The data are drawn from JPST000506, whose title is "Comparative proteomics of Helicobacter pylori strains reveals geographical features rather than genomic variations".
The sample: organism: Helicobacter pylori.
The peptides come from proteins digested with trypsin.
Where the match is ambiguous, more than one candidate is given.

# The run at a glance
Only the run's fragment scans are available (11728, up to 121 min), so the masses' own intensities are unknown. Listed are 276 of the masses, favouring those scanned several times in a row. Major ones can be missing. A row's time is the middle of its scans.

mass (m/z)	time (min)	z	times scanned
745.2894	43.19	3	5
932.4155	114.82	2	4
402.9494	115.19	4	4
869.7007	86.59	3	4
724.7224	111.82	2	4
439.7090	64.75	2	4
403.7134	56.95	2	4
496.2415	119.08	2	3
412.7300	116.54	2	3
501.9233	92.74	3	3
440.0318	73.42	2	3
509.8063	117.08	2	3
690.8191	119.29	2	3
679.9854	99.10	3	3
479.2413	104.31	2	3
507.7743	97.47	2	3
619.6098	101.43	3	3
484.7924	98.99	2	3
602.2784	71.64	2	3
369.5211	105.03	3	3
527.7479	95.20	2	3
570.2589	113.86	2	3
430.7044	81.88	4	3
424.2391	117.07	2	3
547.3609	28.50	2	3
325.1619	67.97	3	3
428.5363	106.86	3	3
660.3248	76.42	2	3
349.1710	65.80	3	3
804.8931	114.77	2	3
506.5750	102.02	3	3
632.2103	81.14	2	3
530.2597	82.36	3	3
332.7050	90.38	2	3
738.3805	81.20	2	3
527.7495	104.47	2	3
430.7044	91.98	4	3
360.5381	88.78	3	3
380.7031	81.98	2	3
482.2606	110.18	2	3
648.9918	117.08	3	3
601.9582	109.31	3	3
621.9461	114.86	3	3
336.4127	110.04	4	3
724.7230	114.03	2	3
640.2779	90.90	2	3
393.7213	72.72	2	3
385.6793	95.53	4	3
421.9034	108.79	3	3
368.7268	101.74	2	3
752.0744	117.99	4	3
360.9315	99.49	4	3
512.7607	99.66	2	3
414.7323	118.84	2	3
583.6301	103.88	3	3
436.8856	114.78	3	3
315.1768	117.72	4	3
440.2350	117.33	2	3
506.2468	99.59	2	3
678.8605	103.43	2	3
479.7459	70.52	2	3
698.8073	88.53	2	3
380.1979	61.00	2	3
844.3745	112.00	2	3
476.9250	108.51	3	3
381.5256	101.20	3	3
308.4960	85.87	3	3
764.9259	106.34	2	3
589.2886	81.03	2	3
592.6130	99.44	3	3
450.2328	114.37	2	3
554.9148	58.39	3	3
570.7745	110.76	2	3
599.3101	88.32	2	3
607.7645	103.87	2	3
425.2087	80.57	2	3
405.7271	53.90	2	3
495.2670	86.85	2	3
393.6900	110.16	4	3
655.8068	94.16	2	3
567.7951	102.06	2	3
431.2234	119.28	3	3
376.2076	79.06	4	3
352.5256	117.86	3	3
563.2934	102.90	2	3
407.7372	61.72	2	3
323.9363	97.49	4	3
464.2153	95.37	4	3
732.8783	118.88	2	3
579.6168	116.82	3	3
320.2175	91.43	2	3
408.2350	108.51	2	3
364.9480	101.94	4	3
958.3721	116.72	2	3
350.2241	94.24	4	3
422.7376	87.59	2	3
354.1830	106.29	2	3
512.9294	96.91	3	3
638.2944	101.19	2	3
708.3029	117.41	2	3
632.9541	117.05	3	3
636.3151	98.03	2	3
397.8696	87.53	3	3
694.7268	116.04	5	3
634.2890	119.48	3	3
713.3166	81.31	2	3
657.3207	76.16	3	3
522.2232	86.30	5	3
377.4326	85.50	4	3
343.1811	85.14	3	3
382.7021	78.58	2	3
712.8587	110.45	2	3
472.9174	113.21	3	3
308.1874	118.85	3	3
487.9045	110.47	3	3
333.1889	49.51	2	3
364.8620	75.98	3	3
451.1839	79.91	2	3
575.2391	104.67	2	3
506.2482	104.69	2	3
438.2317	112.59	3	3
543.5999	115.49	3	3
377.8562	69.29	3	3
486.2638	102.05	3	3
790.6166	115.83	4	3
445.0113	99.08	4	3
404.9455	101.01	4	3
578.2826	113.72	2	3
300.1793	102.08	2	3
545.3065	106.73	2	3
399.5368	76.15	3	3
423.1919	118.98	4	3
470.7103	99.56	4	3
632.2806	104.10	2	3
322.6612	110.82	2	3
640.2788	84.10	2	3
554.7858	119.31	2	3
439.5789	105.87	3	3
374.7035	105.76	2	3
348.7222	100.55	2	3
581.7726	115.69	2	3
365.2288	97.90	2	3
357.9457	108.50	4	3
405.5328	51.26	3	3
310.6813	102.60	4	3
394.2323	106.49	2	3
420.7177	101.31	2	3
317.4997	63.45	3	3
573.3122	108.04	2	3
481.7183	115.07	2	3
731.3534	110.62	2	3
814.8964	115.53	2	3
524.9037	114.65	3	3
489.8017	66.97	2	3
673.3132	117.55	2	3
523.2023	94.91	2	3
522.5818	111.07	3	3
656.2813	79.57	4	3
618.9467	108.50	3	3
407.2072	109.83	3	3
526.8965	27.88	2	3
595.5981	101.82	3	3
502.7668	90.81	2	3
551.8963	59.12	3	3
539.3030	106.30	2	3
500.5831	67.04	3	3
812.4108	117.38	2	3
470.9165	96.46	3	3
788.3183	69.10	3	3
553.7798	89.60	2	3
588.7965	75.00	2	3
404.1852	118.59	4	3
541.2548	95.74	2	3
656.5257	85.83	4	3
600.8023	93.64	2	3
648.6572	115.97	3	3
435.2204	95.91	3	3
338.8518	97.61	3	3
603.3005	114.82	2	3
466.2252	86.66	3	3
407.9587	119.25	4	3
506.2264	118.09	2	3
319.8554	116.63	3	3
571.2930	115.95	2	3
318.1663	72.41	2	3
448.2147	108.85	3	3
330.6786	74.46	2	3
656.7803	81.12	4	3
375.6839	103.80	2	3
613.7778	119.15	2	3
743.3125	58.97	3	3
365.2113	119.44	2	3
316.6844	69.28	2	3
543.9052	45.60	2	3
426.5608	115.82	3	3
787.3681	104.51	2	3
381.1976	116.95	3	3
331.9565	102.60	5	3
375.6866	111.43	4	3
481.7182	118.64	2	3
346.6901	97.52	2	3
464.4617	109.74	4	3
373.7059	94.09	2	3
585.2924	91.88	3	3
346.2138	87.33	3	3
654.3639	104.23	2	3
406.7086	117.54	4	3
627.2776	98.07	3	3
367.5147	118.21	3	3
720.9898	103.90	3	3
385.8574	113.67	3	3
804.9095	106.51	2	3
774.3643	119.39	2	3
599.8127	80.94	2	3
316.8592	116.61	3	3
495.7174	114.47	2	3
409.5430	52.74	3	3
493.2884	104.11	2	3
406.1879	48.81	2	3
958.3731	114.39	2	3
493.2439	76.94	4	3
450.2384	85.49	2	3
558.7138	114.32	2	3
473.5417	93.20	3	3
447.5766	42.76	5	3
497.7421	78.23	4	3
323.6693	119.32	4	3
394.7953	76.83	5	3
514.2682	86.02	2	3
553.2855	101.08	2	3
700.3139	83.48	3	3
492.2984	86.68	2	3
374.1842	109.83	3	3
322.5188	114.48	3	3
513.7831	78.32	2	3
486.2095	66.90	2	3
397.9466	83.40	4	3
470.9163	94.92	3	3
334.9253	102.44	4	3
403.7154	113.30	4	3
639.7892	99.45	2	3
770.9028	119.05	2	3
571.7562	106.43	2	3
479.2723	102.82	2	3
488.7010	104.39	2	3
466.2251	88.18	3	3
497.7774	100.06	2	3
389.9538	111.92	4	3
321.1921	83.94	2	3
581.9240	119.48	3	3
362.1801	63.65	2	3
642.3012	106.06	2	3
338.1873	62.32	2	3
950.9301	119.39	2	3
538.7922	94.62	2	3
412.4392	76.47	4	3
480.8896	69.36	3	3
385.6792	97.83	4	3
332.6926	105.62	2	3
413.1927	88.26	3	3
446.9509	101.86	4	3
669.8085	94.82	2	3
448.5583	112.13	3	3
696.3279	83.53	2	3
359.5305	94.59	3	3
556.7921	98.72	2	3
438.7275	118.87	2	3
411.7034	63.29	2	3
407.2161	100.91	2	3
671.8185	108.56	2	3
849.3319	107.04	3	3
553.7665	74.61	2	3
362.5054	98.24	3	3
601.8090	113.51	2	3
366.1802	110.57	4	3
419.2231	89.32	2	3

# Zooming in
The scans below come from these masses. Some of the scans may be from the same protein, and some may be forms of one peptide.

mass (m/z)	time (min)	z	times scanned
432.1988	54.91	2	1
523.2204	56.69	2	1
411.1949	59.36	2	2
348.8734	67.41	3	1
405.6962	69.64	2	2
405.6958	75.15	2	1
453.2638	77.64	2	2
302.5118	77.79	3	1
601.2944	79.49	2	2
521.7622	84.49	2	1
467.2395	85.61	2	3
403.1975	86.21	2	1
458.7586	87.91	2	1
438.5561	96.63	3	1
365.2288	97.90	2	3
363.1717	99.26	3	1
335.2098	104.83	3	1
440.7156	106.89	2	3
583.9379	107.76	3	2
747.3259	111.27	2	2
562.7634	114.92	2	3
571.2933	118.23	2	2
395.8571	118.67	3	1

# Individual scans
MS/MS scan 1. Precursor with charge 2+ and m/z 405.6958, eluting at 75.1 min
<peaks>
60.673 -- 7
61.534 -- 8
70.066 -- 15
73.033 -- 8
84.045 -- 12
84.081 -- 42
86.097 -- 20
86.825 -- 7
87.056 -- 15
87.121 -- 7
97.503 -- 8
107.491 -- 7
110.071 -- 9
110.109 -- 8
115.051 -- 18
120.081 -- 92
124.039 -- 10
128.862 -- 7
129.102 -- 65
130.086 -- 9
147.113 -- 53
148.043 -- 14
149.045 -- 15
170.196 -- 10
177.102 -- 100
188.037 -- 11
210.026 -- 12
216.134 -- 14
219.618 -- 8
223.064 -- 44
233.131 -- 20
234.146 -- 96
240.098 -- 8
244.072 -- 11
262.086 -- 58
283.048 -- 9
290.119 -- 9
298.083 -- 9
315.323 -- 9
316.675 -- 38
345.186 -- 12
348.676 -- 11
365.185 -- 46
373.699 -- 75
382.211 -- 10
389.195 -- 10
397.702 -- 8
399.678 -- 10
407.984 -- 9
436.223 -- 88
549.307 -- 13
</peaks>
Shortlist:
1. GGM[+15.9949]IAMSK, probability 0.99
From: 3-oxoacyl-[acyl-carrier-protein] reductase (A0A2Z2P3V0)
Annotated peaks: 234.146 (y2+), 436.223 (y4+), 373.699 (p-CH4SO++), 129.102 (y1-H2O+), 262.086 (b3+), 147.113 (y1+), 365.185 (y3+), 84.081 (imm K-NH3), 316.675 (y6-CH4SO++), 86.097 (imm L/I), 115.051 (b2+), 87.056 (a2+), 216.134 (y2-H2O+), 549.307 (y5+), 348.676 (y6++), 244.072 (b3-H2O+), 382.211 (b5-CH4SO+), 130.086 (y1-NH3+), 290.119 (int AMS)

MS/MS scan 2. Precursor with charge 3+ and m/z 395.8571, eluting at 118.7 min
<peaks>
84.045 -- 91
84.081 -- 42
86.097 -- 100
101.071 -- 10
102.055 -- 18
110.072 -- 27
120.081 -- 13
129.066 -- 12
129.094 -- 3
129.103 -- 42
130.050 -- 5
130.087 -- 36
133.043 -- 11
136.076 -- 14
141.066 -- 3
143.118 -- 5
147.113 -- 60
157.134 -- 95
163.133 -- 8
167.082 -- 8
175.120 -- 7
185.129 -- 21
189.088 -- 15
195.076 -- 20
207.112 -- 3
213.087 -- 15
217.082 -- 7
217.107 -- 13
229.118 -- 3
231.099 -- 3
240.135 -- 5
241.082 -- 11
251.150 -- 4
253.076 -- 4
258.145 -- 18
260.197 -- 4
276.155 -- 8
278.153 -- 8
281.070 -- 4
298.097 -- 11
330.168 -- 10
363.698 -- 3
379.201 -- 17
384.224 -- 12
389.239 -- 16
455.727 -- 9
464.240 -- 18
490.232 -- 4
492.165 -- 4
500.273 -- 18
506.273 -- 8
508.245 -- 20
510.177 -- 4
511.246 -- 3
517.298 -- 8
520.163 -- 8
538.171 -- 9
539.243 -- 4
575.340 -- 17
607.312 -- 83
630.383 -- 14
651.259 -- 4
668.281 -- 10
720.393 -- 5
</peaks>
Shortlist:
1. EEC[+57.0215]HLQLEK, probability 0.99
From: ABC transporter ATP-binding protein (EGW01_04955, A0A2A6T1R5)
Annotated peaks: 86.097 (imm L/I), 84.045 (imm E-H2O), 147.113 (y1+), 84.081 (imm K-NH3), 129.103 (y1-H2O+), 130.087 (y1-NH3+), 110.072 (imm H), 500.273 (y4-NH3+), 464.240 (y7++), 102.055 (a1+), 258.145 (y2-H2O+), 389.239 (y3+), 630.383 (y5+), 384.224 (y6++), 133.043 (imm C(cam)), 241.082 (b2-H2O+), 101.071 (imm Q), 538.171 (b4-H2O+), 455.727 (y7-NH3++), 276.155 (y2+), 517.298 (y4+), 651.259 (b5-H2O+), 539.243 (int C[+57.0215]HLQ), 231.099 (a2+)

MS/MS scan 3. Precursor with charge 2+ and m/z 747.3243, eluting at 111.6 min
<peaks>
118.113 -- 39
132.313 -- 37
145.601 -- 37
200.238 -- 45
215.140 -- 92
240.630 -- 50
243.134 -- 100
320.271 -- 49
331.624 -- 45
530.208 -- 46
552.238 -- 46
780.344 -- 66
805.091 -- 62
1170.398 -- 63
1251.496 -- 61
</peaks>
Shortlist:
1. IEDNNQLDM[+15.9949]EEK, probability 0.90
From: Arginine decarboxylase (AM496_03255, A0ABD4B6K2)
Annotated peaks: 243.134 (b2+), 215.140 (a2+), 780.344 (y6+), 1251.496 (y10+), 552.238 (y4+)

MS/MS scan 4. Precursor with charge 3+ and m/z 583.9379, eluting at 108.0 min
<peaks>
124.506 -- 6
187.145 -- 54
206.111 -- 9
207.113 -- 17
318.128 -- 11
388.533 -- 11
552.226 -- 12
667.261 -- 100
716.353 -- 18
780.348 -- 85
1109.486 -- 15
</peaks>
Shortlist:
1. QKIEDNNQLDM[+15.9949]EEK, probability 0.60
From: Arginine decarboxylase (AM496_03255, A0ABD4B6K2), if the peptide is right
Annotated peaks: 667.261 (y5+), 780.348 (y6+), 552.226 (y4+)

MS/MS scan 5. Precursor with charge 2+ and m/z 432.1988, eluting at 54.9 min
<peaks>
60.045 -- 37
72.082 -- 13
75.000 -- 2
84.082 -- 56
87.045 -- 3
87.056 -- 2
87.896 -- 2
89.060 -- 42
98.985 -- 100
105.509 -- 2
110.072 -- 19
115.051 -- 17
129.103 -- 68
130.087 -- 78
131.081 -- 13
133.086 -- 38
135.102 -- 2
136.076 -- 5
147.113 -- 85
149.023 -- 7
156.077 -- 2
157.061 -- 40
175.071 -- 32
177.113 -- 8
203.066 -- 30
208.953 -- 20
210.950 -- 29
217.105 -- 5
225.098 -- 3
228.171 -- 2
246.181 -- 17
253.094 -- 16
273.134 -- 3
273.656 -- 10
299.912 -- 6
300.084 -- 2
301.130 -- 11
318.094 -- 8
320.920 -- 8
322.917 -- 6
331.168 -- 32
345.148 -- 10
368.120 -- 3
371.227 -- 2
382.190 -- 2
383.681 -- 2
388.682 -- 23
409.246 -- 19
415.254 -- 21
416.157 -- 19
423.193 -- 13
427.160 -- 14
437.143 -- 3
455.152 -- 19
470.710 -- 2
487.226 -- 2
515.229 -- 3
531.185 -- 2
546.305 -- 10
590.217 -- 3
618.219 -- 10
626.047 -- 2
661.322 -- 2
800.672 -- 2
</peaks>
Shortlist:
1. SDDHYVK, probability 0.99
From: a variant or close relative of Urease subunit alpha (ureA, P14916)
Annotated peaks: 147.113 (y1+), 130.087 (y1-NH3+), 129.103 (y1-H2O+), 84.082 (imm K-NH3), 60.045 (a1+), 175.071 (a2+), 331.168 (y5++), 203.066 (b2+), 388.682 (y6++), 409.246 (y3+), 455.152 (b4+), 110.072 (imm H), 416.157 (int DHY), 246.181 (y2+), 253.094 (int DH), 427.160 (a4+), 72.082 (imm V), 423.193 (p-H2O++), 301.130 (int HY), 546.305 (y4+), 618.219 (b5+), 273.656 (y4++), 318.094 (b3+), 136.076 (imm Y), 437.143 (b4-H2O+), 225.098 (int DH-CO), 368.120 (int DDH), 273.134 (int HY-CO), 590.217 (a5+), 515.229 (int DHYV), 228.171 (y2-H2O+), 531.185 (int DDHY), 300.084 (b3-H2O+)

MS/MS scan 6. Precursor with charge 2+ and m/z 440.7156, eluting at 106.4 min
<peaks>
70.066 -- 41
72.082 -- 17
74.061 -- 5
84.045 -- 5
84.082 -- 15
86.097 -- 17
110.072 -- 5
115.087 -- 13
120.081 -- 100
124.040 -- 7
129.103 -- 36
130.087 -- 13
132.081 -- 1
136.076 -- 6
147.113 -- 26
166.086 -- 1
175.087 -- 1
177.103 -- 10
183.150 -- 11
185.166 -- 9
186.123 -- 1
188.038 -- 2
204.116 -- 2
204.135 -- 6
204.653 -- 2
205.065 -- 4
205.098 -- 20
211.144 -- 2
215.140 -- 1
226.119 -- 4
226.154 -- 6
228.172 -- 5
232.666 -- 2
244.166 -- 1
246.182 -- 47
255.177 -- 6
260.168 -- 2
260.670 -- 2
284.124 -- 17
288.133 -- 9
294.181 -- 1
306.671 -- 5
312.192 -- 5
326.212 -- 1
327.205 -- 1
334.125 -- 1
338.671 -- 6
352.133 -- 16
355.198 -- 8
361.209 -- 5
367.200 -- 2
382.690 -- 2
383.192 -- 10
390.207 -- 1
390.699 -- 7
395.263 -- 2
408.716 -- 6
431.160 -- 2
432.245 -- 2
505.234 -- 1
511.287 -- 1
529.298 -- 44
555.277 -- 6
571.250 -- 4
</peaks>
Shortlist:
1. FGM[+15.9949]PADVK, probability 0.99
From: Glutathione hydrolase proenzyme (ggt, A0AAE7PBS4)
Annotated peaks: 120.081 (imm F), 246.182 (y2+), 529.298 (y5+), 70.066 (imm P), 129.103 (y1-H2O+), 147.113 (y1+), 205.098 (b2+), 72.082 (imm V), 284.124 (int PAD), 352.133 (b3+), 84.082 (imm K-NH3), 130.087 (y1-NH3+), 177.103 (a2+), 383.192 (int PADV), 288.133 (b3-CH4SO+), 408.716 (p-CH4SO++), 338.671 (y6++), 361.209 (y3+), 306.671 (y6-CH4SO++), 228.172 (y2-H2O+), 571.250 (b6-CH4SO+), 205.065 (int GM[+15.9949]), 432.245 (y4+), 431.160 (int M[+15.9949]PAD), 511.287 (y5-H2O+), 334.125 (b3-H2O+)

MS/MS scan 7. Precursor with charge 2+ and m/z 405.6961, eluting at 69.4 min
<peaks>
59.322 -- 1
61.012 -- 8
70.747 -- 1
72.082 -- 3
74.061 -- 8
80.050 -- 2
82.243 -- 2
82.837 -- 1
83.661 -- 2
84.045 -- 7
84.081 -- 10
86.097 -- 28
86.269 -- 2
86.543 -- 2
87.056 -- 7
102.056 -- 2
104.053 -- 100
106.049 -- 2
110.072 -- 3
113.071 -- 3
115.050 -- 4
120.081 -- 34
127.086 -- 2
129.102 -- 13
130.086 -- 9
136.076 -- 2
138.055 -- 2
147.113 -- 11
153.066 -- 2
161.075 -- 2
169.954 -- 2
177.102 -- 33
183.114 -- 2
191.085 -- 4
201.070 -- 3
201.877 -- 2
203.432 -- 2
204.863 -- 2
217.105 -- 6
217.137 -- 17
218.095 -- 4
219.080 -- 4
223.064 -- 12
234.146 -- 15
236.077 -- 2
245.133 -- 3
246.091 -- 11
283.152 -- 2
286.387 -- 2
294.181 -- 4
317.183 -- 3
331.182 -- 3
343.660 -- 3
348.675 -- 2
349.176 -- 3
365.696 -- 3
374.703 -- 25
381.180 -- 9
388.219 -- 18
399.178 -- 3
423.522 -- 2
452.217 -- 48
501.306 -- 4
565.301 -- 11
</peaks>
The same precursor as scan 1, but 6 min earlier. A modification may sit on another residue here, which would move the fragments between the two sites. The peaks in common include scan 1's b2+, y1+, y2+ and y6++.
Shortlist:
1. GGMIAM[+15.9949]SK, probability 0.99
From: 3-oxoacyl-[acyl-carrier-protein] reductase (A0A2Z2P3V0)
Annotated peaks: 104.053 (imm M), 452.217 (y4+), 86.097 (imm L/I), 388.219 (y4-CH4SO+), 217.137 (int MI-CO), 234.146 (y2+), 129.102 (y1-H2O+), 147.113 (y1+), 246.091 (b3+), 565.301 (y5+), 84.081 (imm K-NH3), 381.180 (y3+), 130.086 (y1-NH3+), 87.056 (a2+), 218.095 (a3+), 501.306 (y5-CH4SO+), 115.050 (b2+), 191.085 (int AM[+15.9949]-CO), 219.080 (int AM[+15.9949]), 317.183 (y3-CH4SO+), 245.133 (int MI), 348.675 (y6++), 283.152 (y5++)

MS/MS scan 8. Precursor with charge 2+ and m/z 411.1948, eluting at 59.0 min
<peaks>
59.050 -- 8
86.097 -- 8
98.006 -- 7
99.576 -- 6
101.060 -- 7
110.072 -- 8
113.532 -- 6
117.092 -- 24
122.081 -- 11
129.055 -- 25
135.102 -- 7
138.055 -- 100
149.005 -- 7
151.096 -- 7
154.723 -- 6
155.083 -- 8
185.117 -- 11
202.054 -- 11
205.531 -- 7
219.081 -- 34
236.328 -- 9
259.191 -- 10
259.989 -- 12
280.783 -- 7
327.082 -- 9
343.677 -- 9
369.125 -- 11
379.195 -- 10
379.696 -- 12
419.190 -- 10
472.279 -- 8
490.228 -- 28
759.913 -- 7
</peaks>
Shortlist:
1. AM[+15.9949]IAERD, probability 0.98
From: 3-hydroxyacyl-[acyl-carrier-protein] dehydratase FabZ (fabZ, A0A0J8JTU1)
Annotated peaks: 219.081 (b2+), 490.228 (y4+), 379.195 (p-CH4SO++), 419.190 (y3+), 155.083 (b2-CH4SO+), 86.097 (imm L/I)

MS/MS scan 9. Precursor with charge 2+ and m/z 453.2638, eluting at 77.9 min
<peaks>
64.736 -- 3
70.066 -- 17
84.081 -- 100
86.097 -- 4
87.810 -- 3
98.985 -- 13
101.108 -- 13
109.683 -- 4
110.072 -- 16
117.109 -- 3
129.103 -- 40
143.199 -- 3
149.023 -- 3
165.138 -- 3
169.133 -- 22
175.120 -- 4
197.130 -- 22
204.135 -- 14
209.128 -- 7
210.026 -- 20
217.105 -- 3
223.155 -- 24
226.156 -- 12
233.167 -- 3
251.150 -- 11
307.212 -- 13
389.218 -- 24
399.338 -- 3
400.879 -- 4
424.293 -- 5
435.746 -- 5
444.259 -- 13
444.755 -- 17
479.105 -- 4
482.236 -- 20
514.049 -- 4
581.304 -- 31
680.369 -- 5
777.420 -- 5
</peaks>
Shortlist:
1. KPVVGSYR, probability 0.99
From: Glutathione hydrolase proenzyme (ggt, A0AAE7PBS4)
Annotated peaks: 84.081 (imm K-NH3), 581.304 (y5+), 389.218 (y7++), 482.236 (y4+), 70.066 (imm P), 444.755 (p-NH3++), 204.135 (b4-NH3++), 307.212 (b3-H2O+), 444.259 (p-H2O++), 101.108 (a1+), 226.156 (b2+), 209.128 (b2-NH3+), 424.293 (b4+), 680.369 (y6+), 777.420 (y7+), 175.120 (y1+)

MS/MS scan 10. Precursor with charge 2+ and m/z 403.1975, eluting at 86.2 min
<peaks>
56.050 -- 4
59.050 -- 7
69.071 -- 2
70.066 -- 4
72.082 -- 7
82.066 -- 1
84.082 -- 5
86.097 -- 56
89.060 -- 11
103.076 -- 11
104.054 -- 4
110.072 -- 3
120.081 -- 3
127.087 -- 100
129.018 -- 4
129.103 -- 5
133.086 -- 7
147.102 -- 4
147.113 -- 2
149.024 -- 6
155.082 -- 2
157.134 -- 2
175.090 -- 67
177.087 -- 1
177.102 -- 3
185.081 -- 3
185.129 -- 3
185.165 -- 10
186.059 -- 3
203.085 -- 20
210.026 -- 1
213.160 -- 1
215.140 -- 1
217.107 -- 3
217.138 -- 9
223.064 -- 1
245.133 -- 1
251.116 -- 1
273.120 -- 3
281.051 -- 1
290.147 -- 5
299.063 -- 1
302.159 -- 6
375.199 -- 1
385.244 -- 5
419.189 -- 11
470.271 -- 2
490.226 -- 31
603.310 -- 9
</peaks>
Relative to scan 8, this peptide measures about 15.99 Da lighter. Shared peaks include scan 8's y3+ and y4+. Shifted by that mass: that scan's b2+ to 203.085.
Shortlist:
1. AMIAERD, probability 0.90
From: 3-hydroxyacyl-[acyl-carrier-protein] dehydratase FabZ (fabZ, A0A0J8JTU1)
Annotated peaks: 175.090 (a2+), 86.097 (imm L/I), 490.226 (y4+), 203.085 (b2+), 419.189 (y3+), 217.138 (int MI-CO), 603.310 (y5+), 302.159 (y5++), 290.147 (y2+), 104.054 (imm M), 273.120 (y2-NH3+), 185.129 (int IA), 157.134 (int IA-CO), 470.271 (int IAER), 245.133 (int MI)

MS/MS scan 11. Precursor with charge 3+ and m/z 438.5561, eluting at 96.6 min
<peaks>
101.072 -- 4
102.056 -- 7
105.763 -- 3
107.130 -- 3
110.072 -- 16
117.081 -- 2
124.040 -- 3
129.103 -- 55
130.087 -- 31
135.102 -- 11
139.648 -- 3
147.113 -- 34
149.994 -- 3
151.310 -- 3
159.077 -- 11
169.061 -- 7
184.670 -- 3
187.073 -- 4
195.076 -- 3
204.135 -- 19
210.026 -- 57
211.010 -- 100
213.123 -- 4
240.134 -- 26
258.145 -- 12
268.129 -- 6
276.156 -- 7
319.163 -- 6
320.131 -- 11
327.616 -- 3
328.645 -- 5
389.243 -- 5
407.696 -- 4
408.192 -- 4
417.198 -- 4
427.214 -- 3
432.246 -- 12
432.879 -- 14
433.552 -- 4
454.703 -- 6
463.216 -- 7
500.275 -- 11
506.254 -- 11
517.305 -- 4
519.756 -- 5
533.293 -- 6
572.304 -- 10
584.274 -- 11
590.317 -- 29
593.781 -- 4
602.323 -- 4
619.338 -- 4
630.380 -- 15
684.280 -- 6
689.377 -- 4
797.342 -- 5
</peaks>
Relative to scan 2, the neutral mass is about 128.10 Da heavier. The peaks in common include that scan's y1+, y2+, y3+, y4+ and y5+.
Shortlist:
1. KEEC[+57.0215]HLQLEK, probability 0.99
From: ABC transporter ATP-binding protein (EGW01_04955, A0A2A6T1R5)
Annotated peaks: 129.103 (y1-H2O+), 147.113 (y1+), 130.087 (y1-NH3+), 240.134 (b2-H2O+), 110.072 (imm H), 630.380 (y5+), 432.879 (p-NH3+++), 258.145 (b2+), 500.275 (y4-NH3+), 584.274 (b9++), 276.156 (y2+), 102.056 (imm E), 463.216 (b7++), 684.280 (b5+), 454.703 (b7-NH3++), 519.756 (b8++), 389.243 (y3+), 517.305 (y4+), 101.072 (imm Q)

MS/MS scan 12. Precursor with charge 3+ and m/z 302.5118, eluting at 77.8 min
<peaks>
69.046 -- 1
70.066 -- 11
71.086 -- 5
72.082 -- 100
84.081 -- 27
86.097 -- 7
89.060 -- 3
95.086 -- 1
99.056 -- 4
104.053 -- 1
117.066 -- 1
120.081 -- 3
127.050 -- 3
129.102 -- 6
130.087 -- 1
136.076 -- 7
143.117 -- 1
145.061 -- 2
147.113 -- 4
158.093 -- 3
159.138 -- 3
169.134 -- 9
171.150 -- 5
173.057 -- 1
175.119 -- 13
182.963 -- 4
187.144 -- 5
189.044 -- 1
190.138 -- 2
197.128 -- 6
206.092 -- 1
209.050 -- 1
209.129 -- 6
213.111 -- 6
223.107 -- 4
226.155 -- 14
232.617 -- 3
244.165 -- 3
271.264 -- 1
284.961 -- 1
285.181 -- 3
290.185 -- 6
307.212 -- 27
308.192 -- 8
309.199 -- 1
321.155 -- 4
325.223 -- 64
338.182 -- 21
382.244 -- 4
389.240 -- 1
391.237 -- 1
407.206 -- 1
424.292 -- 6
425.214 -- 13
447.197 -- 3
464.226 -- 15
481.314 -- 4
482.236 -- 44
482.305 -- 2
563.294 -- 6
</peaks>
The same neutral mass as scan 9, at another charge and at about the same time. Shared peaks include that scan's b2+, b4+, y1+ and y4+.
Shortlist:
1. KPVVGSYR, probability 0.99
From: Glutathione hydrolase proenzyme (ggt, A0AAE7PBS4)
Annotated peaks: 72.082 (imm V), 325.223 (b3+), 482.236 (y4+), 307.212 (b3-H2O+), 84.081 (imm K-NH3), 338.182 (y2+), 464.226 (y4-H2O+), 226.155 (b2+), 425.214 (y3+), 175.119 (y1+), 70.066 (imm P), 169.134 (int PV-CO), 136.076 (imm Y), 209.129 (b2-NH3+), 197.128 (int PV), 213.111 (y3++), 563.294 (y5-H2O+), 424.292 (b4+), 481.314 (b5+), 321.155 (y2-NH3+), 158.093 (y1-NH3+), 127.050 (int GS-H2O), 232.617 (y4-H2O++), 145.061 (int GS), 407.206 (y3-H2O+), 117.066 (int GS-CO)

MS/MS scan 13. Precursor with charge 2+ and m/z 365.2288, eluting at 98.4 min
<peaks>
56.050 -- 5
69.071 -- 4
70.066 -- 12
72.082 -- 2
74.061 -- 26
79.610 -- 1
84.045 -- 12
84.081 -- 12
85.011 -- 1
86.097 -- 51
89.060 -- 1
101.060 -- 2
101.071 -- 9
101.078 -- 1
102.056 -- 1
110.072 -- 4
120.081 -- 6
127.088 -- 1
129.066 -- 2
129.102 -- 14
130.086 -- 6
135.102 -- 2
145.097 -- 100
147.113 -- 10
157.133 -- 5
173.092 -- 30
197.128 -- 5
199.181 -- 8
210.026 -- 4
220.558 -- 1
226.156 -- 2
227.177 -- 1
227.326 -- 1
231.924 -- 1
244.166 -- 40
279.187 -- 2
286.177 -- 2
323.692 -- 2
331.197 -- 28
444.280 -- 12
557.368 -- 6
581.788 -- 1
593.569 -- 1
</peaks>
Shortlist:
1. TAIISPK, probability 0.98
From: Acyl-[acyl-carrier-protein]--UDP-N-acetylglucosamine O-acyltransferase (lpxA, O25927)
Annotated peaks: 145.097 (a2+), 86.097 (imm L/I), 244.166 (y2+), 173.092 (b2+), 331.197 (y3+), 74.061 (a1+), 129.102 (y1-H2O+), 70.066 (imm P), 444.280 (y4+), 84.081 (imm K-NH3), 147.113 (y1+), 199.181 (int II-CO), 557.368 (y5+), 130.086 (y1-NH3+), 279.187 (y5++), 286.177 (b3+), 226.156 (y2-H2O+), 227.177 (int II)

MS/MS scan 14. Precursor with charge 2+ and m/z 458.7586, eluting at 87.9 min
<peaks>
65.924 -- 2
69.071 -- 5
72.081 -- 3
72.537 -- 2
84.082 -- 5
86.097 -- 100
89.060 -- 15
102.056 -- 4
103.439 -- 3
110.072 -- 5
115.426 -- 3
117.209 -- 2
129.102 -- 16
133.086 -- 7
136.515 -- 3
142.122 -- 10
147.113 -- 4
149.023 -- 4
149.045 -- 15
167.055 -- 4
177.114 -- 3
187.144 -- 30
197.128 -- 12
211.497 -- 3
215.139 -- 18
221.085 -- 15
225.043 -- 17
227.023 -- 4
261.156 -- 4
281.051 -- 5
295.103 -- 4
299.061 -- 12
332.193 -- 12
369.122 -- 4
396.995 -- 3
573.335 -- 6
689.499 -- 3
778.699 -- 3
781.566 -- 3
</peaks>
Shortlist:
1. ITELQANK, probability 0.98
From: 3-hydroxyacyl-[acyl-carrier-protein] dehydratase FabZ (fabZ, A0A0J8JTU1)
Annotated peaks: 86.097 (imm L/I), 187.144 (a2+), 215.139 (b2+), 129.102 (y1-H2O+), 197.128 (b2-H2O+), 332.193 (y3+), 573.335 (y5+), 84.082 (imm K-NH3), 261.156 (y2+), 147.113 (y1+), 102.056 (imm E)

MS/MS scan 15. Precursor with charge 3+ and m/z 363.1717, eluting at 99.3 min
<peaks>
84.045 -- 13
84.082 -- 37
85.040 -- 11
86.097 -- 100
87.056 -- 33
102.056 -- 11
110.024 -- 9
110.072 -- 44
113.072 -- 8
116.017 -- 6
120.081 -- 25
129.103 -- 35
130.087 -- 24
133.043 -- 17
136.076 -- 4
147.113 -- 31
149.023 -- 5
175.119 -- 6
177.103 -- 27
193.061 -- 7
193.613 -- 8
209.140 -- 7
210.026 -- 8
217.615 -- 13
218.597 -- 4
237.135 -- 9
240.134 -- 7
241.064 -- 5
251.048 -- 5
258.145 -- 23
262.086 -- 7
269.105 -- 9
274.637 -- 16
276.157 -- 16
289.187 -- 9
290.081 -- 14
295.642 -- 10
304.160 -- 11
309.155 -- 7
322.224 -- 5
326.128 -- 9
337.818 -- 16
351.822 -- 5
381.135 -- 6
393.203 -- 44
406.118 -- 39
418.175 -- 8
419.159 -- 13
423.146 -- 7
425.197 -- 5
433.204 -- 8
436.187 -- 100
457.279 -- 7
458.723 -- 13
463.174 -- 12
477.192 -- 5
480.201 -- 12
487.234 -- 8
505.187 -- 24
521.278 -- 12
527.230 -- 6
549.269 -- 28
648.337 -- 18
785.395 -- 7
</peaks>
Shortlist:
1. NGMHVIC[+57.0215]EK, probability 0.99
From: Oxidoreductase (B0X64_08075, A0A2A6YLP3)
Annotated peaks: 436.187 (y3+), 86.097 (imm L/I), 393.203 (y6++), 110.072 (imm H), 84.082 (imm K-NH3), 129.103 (y1-H2O+), 87.056 (a1+), 147.113 (y1+), 549.269 (y4+), 130.087 (y1-NH3+), 258.145 (y2-H2O+), 648.337 (y5+), 133.043 (imm C(cam)), 276.157 (y2+), 290.081 (int C[+57.0215]E), 458.723 (y7++), 419.159 (y3-NH3+), 84.045 (imm E-H2O), 102.056 (imm E), 326.128 (int GMH), 237.135 (int HV), 269.105 (int MH), 487.234 (y8++), 418.175 (y3-H2O+), 262.086 (int C[+57.0215]E-CO), 785.395 (y6+), 209.140 (int HV-CO), 423.146 (b4-NH3+), 425.197 (int GMHV), 218.597 (y3++)

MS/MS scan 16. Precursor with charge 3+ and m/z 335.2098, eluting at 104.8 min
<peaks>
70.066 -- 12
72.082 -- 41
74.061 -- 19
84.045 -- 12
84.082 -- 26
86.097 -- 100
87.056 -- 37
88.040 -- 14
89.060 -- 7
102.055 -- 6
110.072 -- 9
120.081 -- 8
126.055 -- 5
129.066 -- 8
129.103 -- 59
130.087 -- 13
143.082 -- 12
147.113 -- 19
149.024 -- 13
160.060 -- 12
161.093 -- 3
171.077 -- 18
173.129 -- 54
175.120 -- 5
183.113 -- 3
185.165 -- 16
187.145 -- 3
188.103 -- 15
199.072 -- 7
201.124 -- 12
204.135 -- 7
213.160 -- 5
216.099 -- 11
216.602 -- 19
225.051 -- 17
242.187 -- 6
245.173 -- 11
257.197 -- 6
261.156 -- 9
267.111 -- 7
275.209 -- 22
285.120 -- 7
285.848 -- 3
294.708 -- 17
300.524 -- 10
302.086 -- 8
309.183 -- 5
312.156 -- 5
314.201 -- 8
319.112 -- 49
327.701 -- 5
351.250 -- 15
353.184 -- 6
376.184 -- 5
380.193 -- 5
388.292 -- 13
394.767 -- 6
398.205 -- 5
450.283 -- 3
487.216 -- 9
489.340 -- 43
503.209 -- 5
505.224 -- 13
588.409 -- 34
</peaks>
Shortlist:
1. NTSIVTIKK, probability 0.99
From: C4-type zinc ribbon domain-containing protein (HGK51_04675, A0ABD7CCL2)
Annotated peaks: 86.097 (imm L/I), 129.103 (y1-H2O+), 173.129 (int SI-CO), 489.340 (y4+), 72.082 (imm V), 87.056 (a1+), 588.409 (y5+), 84.082 (imm K-NH3), 275.209 (y2+), 74.061 (y1++), 147.113 (y1+), 294.708 (y5++), 185.165 (int IV-CO), 351.250 (y6++), 188.103 (a2+), 388.292 (y3+), 130.087 (y1-NH3+), 201.124 (int SI), 245.173 (y4++), 216.099 (b2+), 285.120 (b3-H2O+), 199.072 (b2-NH3+), 394.767 (y7++), 242.187 (int IK), 257.197 (y2-H2O+), 398.205 (b4-H2O+), 213.160 (int IV), 183.113 (int SI-H2O)

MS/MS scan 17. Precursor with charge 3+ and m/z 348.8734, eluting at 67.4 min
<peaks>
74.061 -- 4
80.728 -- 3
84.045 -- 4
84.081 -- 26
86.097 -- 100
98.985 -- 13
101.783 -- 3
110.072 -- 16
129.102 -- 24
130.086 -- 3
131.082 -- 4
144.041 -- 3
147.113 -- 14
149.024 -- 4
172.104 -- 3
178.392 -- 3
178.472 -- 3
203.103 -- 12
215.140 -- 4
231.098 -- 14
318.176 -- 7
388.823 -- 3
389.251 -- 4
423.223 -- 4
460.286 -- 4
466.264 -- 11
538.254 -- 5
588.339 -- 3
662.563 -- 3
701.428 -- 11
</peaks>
Against scan 14, the neutral mass is about 128.10 Da heavier. The peaks in common include that scan's b2+ and y1+. Moved by the same mass: scan 14's y2+ to 389.251 (y3+ here), y3+ to 460.286 (y4+ here), y5+ to 701.428 (y6+ here).
Shortlist:
1. ITELQANKK, probability 0.99
From: 3-hydroxyacyl-[acyl-carrier-protein] dehydratase FabZ (fabZ, A0A0J8JTU1)
Annotated peaks: 86.097 (imm L/I), 84.081 (imm K-NH3), 129.102 (y1-H2O+), 147.113 (y1+), 231.098 (int TE), 203.103 (int TE-CO), 701.428 (y6+), 466.264 (y8++), 84.045 (imm E-H2O), 460.286 (y4+), 215.140 (b2+), 389.251 (y3+), 74.061 (y1++), 130.086 (y1-NH3+), 588.339 (y5+)

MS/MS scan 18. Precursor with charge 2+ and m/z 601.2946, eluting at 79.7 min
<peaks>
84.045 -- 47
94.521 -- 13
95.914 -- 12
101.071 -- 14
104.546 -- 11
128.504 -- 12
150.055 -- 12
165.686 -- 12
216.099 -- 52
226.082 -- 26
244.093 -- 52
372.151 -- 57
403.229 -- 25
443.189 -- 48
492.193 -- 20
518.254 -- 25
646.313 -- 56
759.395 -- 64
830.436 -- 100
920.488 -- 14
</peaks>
Shortlist:
1. NEQALQDANAK, probability 0.99
From: C4-type zinc ribbon domain-containing protein (HGK51_04675, A0ABD7CCL2)
Annotated peaks: 830.436 (y8+), 759.395 (y7+), 372.151 (b3+), 646.313 (y6+), 216.099 (a2+), 244.093 (b2+), 443.189 (b4+), 84.045 (imm E-H2O), 226.082 (b2-H2O+), 518.254 (y5+), 403.229 (y4+), 101.071 (imm Q)

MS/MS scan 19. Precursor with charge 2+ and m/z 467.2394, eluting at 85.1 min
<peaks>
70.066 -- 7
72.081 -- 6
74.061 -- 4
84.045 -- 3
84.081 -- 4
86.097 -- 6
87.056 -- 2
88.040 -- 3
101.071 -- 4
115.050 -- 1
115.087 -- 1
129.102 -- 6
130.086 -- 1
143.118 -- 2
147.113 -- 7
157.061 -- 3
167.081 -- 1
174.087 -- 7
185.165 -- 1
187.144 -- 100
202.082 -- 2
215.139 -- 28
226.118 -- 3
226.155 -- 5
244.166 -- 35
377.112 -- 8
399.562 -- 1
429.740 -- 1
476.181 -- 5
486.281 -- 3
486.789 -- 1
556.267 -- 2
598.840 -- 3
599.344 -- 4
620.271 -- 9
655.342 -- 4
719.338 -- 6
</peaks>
Shortlist:
1. TLVNM[+15.9949]DPK, probability 0.99
From: DNA-directed RNA polymerase subunit omega (rpoZ, P60325)
Annotated peaks: 187.144 (a2+), 244.166 (y2+), 215.139 (b2+), 620.271 (y5+), 377.112 (int NM[+15.9949]D), 70.066 (imm P), 147.113 (y1+), 86.097 (imm L/I), 719.338 (y6+), 129.102 (y1-H2O+), 72.081 (imm V), 476.181 (int VNM[+15.9949]D), 226.155 (y2-H2O+), 655.342 (y6-CH4SO+), 74.061 (a1+), 84.081 (imm K-NH3), 88.040 (imm D), 87.056 (imm N), 130.086 (y1-NH3+)

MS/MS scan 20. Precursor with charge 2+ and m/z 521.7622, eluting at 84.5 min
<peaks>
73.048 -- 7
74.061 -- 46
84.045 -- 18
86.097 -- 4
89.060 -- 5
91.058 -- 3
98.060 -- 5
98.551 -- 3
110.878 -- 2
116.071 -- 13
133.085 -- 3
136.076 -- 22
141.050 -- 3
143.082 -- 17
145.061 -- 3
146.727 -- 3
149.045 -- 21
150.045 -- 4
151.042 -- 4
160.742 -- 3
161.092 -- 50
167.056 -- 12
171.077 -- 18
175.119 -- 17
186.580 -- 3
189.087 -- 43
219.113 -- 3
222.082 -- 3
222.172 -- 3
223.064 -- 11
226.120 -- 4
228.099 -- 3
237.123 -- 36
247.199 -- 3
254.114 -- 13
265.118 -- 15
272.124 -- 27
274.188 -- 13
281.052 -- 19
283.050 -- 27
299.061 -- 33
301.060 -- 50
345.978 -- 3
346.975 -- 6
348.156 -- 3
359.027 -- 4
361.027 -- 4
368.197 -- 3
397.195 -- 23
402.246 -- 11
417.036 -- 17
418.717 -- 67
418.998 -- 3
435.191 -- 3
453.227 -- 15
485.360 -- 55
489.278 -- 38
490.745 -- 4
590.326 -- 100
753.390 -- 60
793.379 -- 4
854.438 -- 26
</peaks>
Shortlist:
1. TSTYTSQVR, probability 0.99
From: 2-oxoacid:acceptor oxidoreductase family protein (oorC, A0A0J8K0E3)
Annotated peaks: 590.326 (y5+), 418.717 (y7-H2O++), 753.390 (y6+), 161.092 (a2+), 74.061 (a1+), 189.087 (b2+), 489.278 (y4+), 237.123 (int TY-CO), 272.124 (b3-H2O+), 854.438 (y7+), 136.076 (imm Y), 171.077 (b2-H2O+), 84.045 (imm Q-NH3), 175.119 (y1+), 265.118 (int TY), 274.188 (y2+), 402.246 (y3+), 435.191 (b4-H2O+), 368.197 (y6-H2O++)

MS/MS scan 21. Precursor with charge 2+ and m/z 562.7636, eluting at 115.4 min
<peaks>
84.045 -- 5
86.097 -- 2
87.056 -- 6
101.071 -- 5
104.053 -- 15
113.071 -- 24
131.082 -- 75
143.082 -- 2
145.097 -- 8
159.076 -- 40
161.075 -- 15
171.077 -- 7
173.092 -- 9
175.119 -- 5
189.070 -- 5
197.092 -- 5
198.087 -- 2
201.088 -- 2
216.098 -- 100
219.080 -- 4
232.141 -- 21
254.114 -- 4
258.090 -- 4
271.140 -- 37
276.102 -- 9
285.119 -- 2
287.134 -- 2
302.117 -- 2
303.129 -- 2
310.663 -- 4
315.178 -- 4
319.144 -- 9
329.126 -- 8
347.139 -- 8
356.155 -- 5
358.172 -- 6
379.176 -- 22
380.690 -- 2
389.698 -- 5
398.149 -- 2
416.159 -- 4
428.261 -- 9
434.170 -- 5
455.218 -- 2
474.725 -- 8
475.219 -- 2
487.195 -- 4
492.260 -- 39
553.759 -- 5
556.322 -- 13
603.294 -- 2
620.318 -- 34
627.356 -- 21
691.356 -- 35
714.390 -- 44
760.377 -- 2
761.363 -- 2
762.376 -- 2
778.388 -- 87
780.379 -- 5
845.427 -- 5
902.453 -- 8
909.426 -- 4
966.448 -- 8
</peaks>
Shortlist:
1. SAGMSAQIM[+15.9949]GR, probability 0.99
From: Large ribosomal subunit protein uL2 (rplB, P56030)
Annotated peaks: 216.098 (b3+), 778.388 (y7+), 131.082 (a2+), 714.390 (y7-CH4SO+), 159.076 (b2+), 492.260 (y4+), 691.356 (y6+), 620.318 (y5+), 379.176 (y3+), 232.141 (y2+), 627.356 (y6-CH4SO+), 104.053 (imm M), 161.075 (int GM-CO), 556.322 (y5-CH4SO+), 276.102 (int GMS), 428.261 (y4-CH4SO+), 319.144 (a4+), 902.453 (y9-CH4SO+), 347.139 (b4+), 966.448 (y9+), 329.126 (b4-H2O+), 474.725 (y9-H2O++), 101.071 (imm Q), 189.070 (int GM), 175.119 (y1+), 84.045 (imm Q-NH3), 389.698 (y7++), 553.759 (p-H2O++), 845.427 (y8-CH4SO+), 434.170 (b5+), 416.159 (b5-H2O+), 909.426 (y8+), 219.080 (int MS), 315.178 (y3-CH4SO+), 258.090 (int GMS-H2O), 487.195 (b6-H2O+), 310.663 (y5++), 603.294 (y5-NH3+), 380.690 (y7-H2O++), 760.377 (y7-H2O+), 198.087 (b3-H2O+), 761.363 (y7-NH3+), 86.097 (imm L/I), 455.218 (y8++), 287.134 (int SAQ), 475.219 (y9-NH3++)

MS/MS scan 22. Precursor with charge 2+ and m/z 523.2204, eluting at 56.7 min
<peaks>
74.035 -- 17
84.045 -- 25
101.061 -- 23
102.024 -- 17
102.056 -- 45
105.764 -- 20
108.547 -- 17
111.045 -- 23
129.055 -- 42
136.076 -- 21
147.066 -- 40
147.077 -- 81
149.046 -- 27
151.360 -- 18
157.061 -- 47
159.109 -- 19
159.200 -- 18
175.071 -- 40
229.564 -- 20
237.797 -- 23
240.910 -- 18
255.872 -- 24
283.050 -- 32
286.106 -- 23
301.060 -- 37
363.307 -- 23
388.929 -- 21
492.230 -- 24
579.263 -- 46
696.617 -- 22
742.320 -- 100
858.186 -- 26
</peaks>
Shortlist:
1. SSEYSSEEK, probability 0.99
From: Acyl-[acyl-carrier-protein]--UDP-N-acetylglucosamine O-acyltransferase (lpxA, O25927)
Annotated peaks: 742.320 (y6+), 147.077 (a2+), 157.061 (b2-H2O+), 579.263 (y5+), 102.056 (imm E), 175.071 (b2+), 84.045 (imm E-H2O), 492.230 (y4+), 286.106 (b3-H2O+), 136.076 (imm Y)

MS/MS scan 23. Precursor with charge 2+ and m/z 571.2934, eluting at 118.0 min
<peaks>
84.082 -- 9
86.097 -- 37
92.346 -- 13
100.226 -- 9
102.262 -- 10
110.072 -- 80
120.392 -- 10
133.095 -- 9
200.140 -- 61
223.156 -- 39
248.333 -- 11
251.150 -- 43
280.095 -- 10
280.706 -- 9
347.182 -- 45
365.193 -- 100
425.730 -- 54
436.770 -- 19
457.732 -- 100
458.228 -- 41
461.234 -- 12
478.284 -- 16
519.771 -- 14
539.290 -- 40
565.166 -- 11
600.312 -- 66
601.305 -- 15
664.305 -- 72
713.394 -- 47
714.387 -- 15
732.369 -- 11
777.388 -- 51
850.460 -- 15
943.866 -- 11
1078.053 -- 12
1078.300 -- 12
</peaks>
Shortlist:
1. NIHIAAEAM[+15.9949]R, probability 0.90
From: Glutathione hydrolase proenzyme (ggt, A0AAE7PBS4)
Annotated peaks: 365.193 (b3+), 457.732 (y8++), 110.072 (imm H), 664.305 (y6+), 600.312 (y6-CH4SO+), 200.140 (a2+), 425.730 (y8-CH4SO++), 777.388 (y7+), 713.394 (y7-CH4SO+), 347.182 (b3-H2O+), 251.150 (int IH), 539.290 (p-CH4SO++), 223.156 (int IH-CO), 86.097 (imm L/I), 478.284 (b4+), 732.369 (b7-NH3+)

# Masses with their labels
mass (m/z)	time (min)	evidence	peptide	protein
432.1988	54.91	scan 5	SDDHYVK	a variant or close relative of ureA
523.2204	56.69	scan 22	SSEYSSEEK	lpxA
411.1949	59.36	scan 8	AM[+15.9949]IAERD	fabZ
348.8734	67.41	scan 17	ITELQANKK	fabZ
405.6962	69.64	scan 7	GGMIAM[+15.9949]SK	3-oxoacyl-[acyl-carrier-protein] reductase (A0A2Z2P3V0)
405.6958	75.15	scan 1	GGM[+15.9949]IAMSK	3-oxoacyl-[acyl-carrier-protein] reductase (A0A2Z2P3V0)
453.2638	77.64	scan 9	KPVVGSYR	ggt
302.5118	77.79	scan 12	KPVVGSYR	ggt
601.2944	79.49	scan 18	NEQALQDANAK	C4-type zinc ribbon domain-containing protein (A0ABD7CCL2)
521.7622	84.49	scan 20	TSTYTSQVR	oorC
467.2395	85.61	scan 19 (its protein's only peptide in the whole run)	TLVNM[+15.9949]DPK	rpoZ (rests on one peptide)
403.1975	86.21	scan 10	AMIAERD	fabZ
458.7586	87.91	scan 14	ITELQANK	fabZ
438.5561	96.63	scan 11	KEEC[+57.0215]HLQLEK	ABC transporter ATP-binding protein (A0A2A6T1R5)
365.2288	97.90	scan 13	TAIISPK	lpxA
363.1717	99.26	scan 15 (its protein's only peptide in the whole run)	NGMHVIC[+57.0215]EK	Oxidoreductase (A0A2A6YLP3) (rests on one peptide)
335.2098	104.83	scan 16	NTSIVTIKK	C4-type zinc ribbon domain-containing protein (A0ABD7CCL2)
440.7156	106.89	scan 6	FGM[+15.9949]PADVK	ggt
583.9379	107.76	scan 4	QKIEDNNQLDM[+15.9949]EEK (uncertain)	Arginine decarboxylase (A0ABD4B6K2), if the peptide is right
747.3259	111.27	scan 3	IEDNNQLDM[+15.9949]EEK	Arginine decarboxylase (A0ABD4B6K2)
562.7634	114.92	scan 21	SAGMSAQIM[+15.9949]GR	rplB
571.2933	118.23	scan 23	NIHIAAEAM[+15.9949]R	ggt
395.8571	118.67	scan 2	EEC[+57.0215]HLQLEK	ABC transporter ATP-binding protein (A0A2A6T1R5)

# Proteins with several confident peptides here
- Scans 2 and 11: 2 peptides of ABC transporter ATP-binding protein (EGW01_04955, A0A2A6T1R5). These scans cover residues 114-123 of its 223 residues.
- Scans 6, 9, 12 and 23: 3 peptides of Glutathione hydrolase proenzyme (ggt, A0AAE7PBS4). These scans cover residues 265-272, 311-320 and 517-524 of its 567 residues.
- Scans 8, 10, 14 and 17: 3 peptides of 3-hydroxyacyl-[acyl-carrier-protein] dehydratase FabZ (fabZ, A0A0J8JTU1). These scans cover residues 33-41 and 153-159 of its 159 residues.
- Scans 13 and 22: 2 peptides of Acyl-[acyl-carrier-protein]--UDP-N-acetylglucosamine O-acyltransferase (lpxA, O25927). These scans cover residues 7-13 and 259-267 of its 270 residues.
- Scans 16 and 18: 2 peptides of C4-type zinc ribbon domain-containing protein (HGK51_04675, A0ABD7CCL2). These scans cover residues 63-73 and 188-196 of its 258 residues.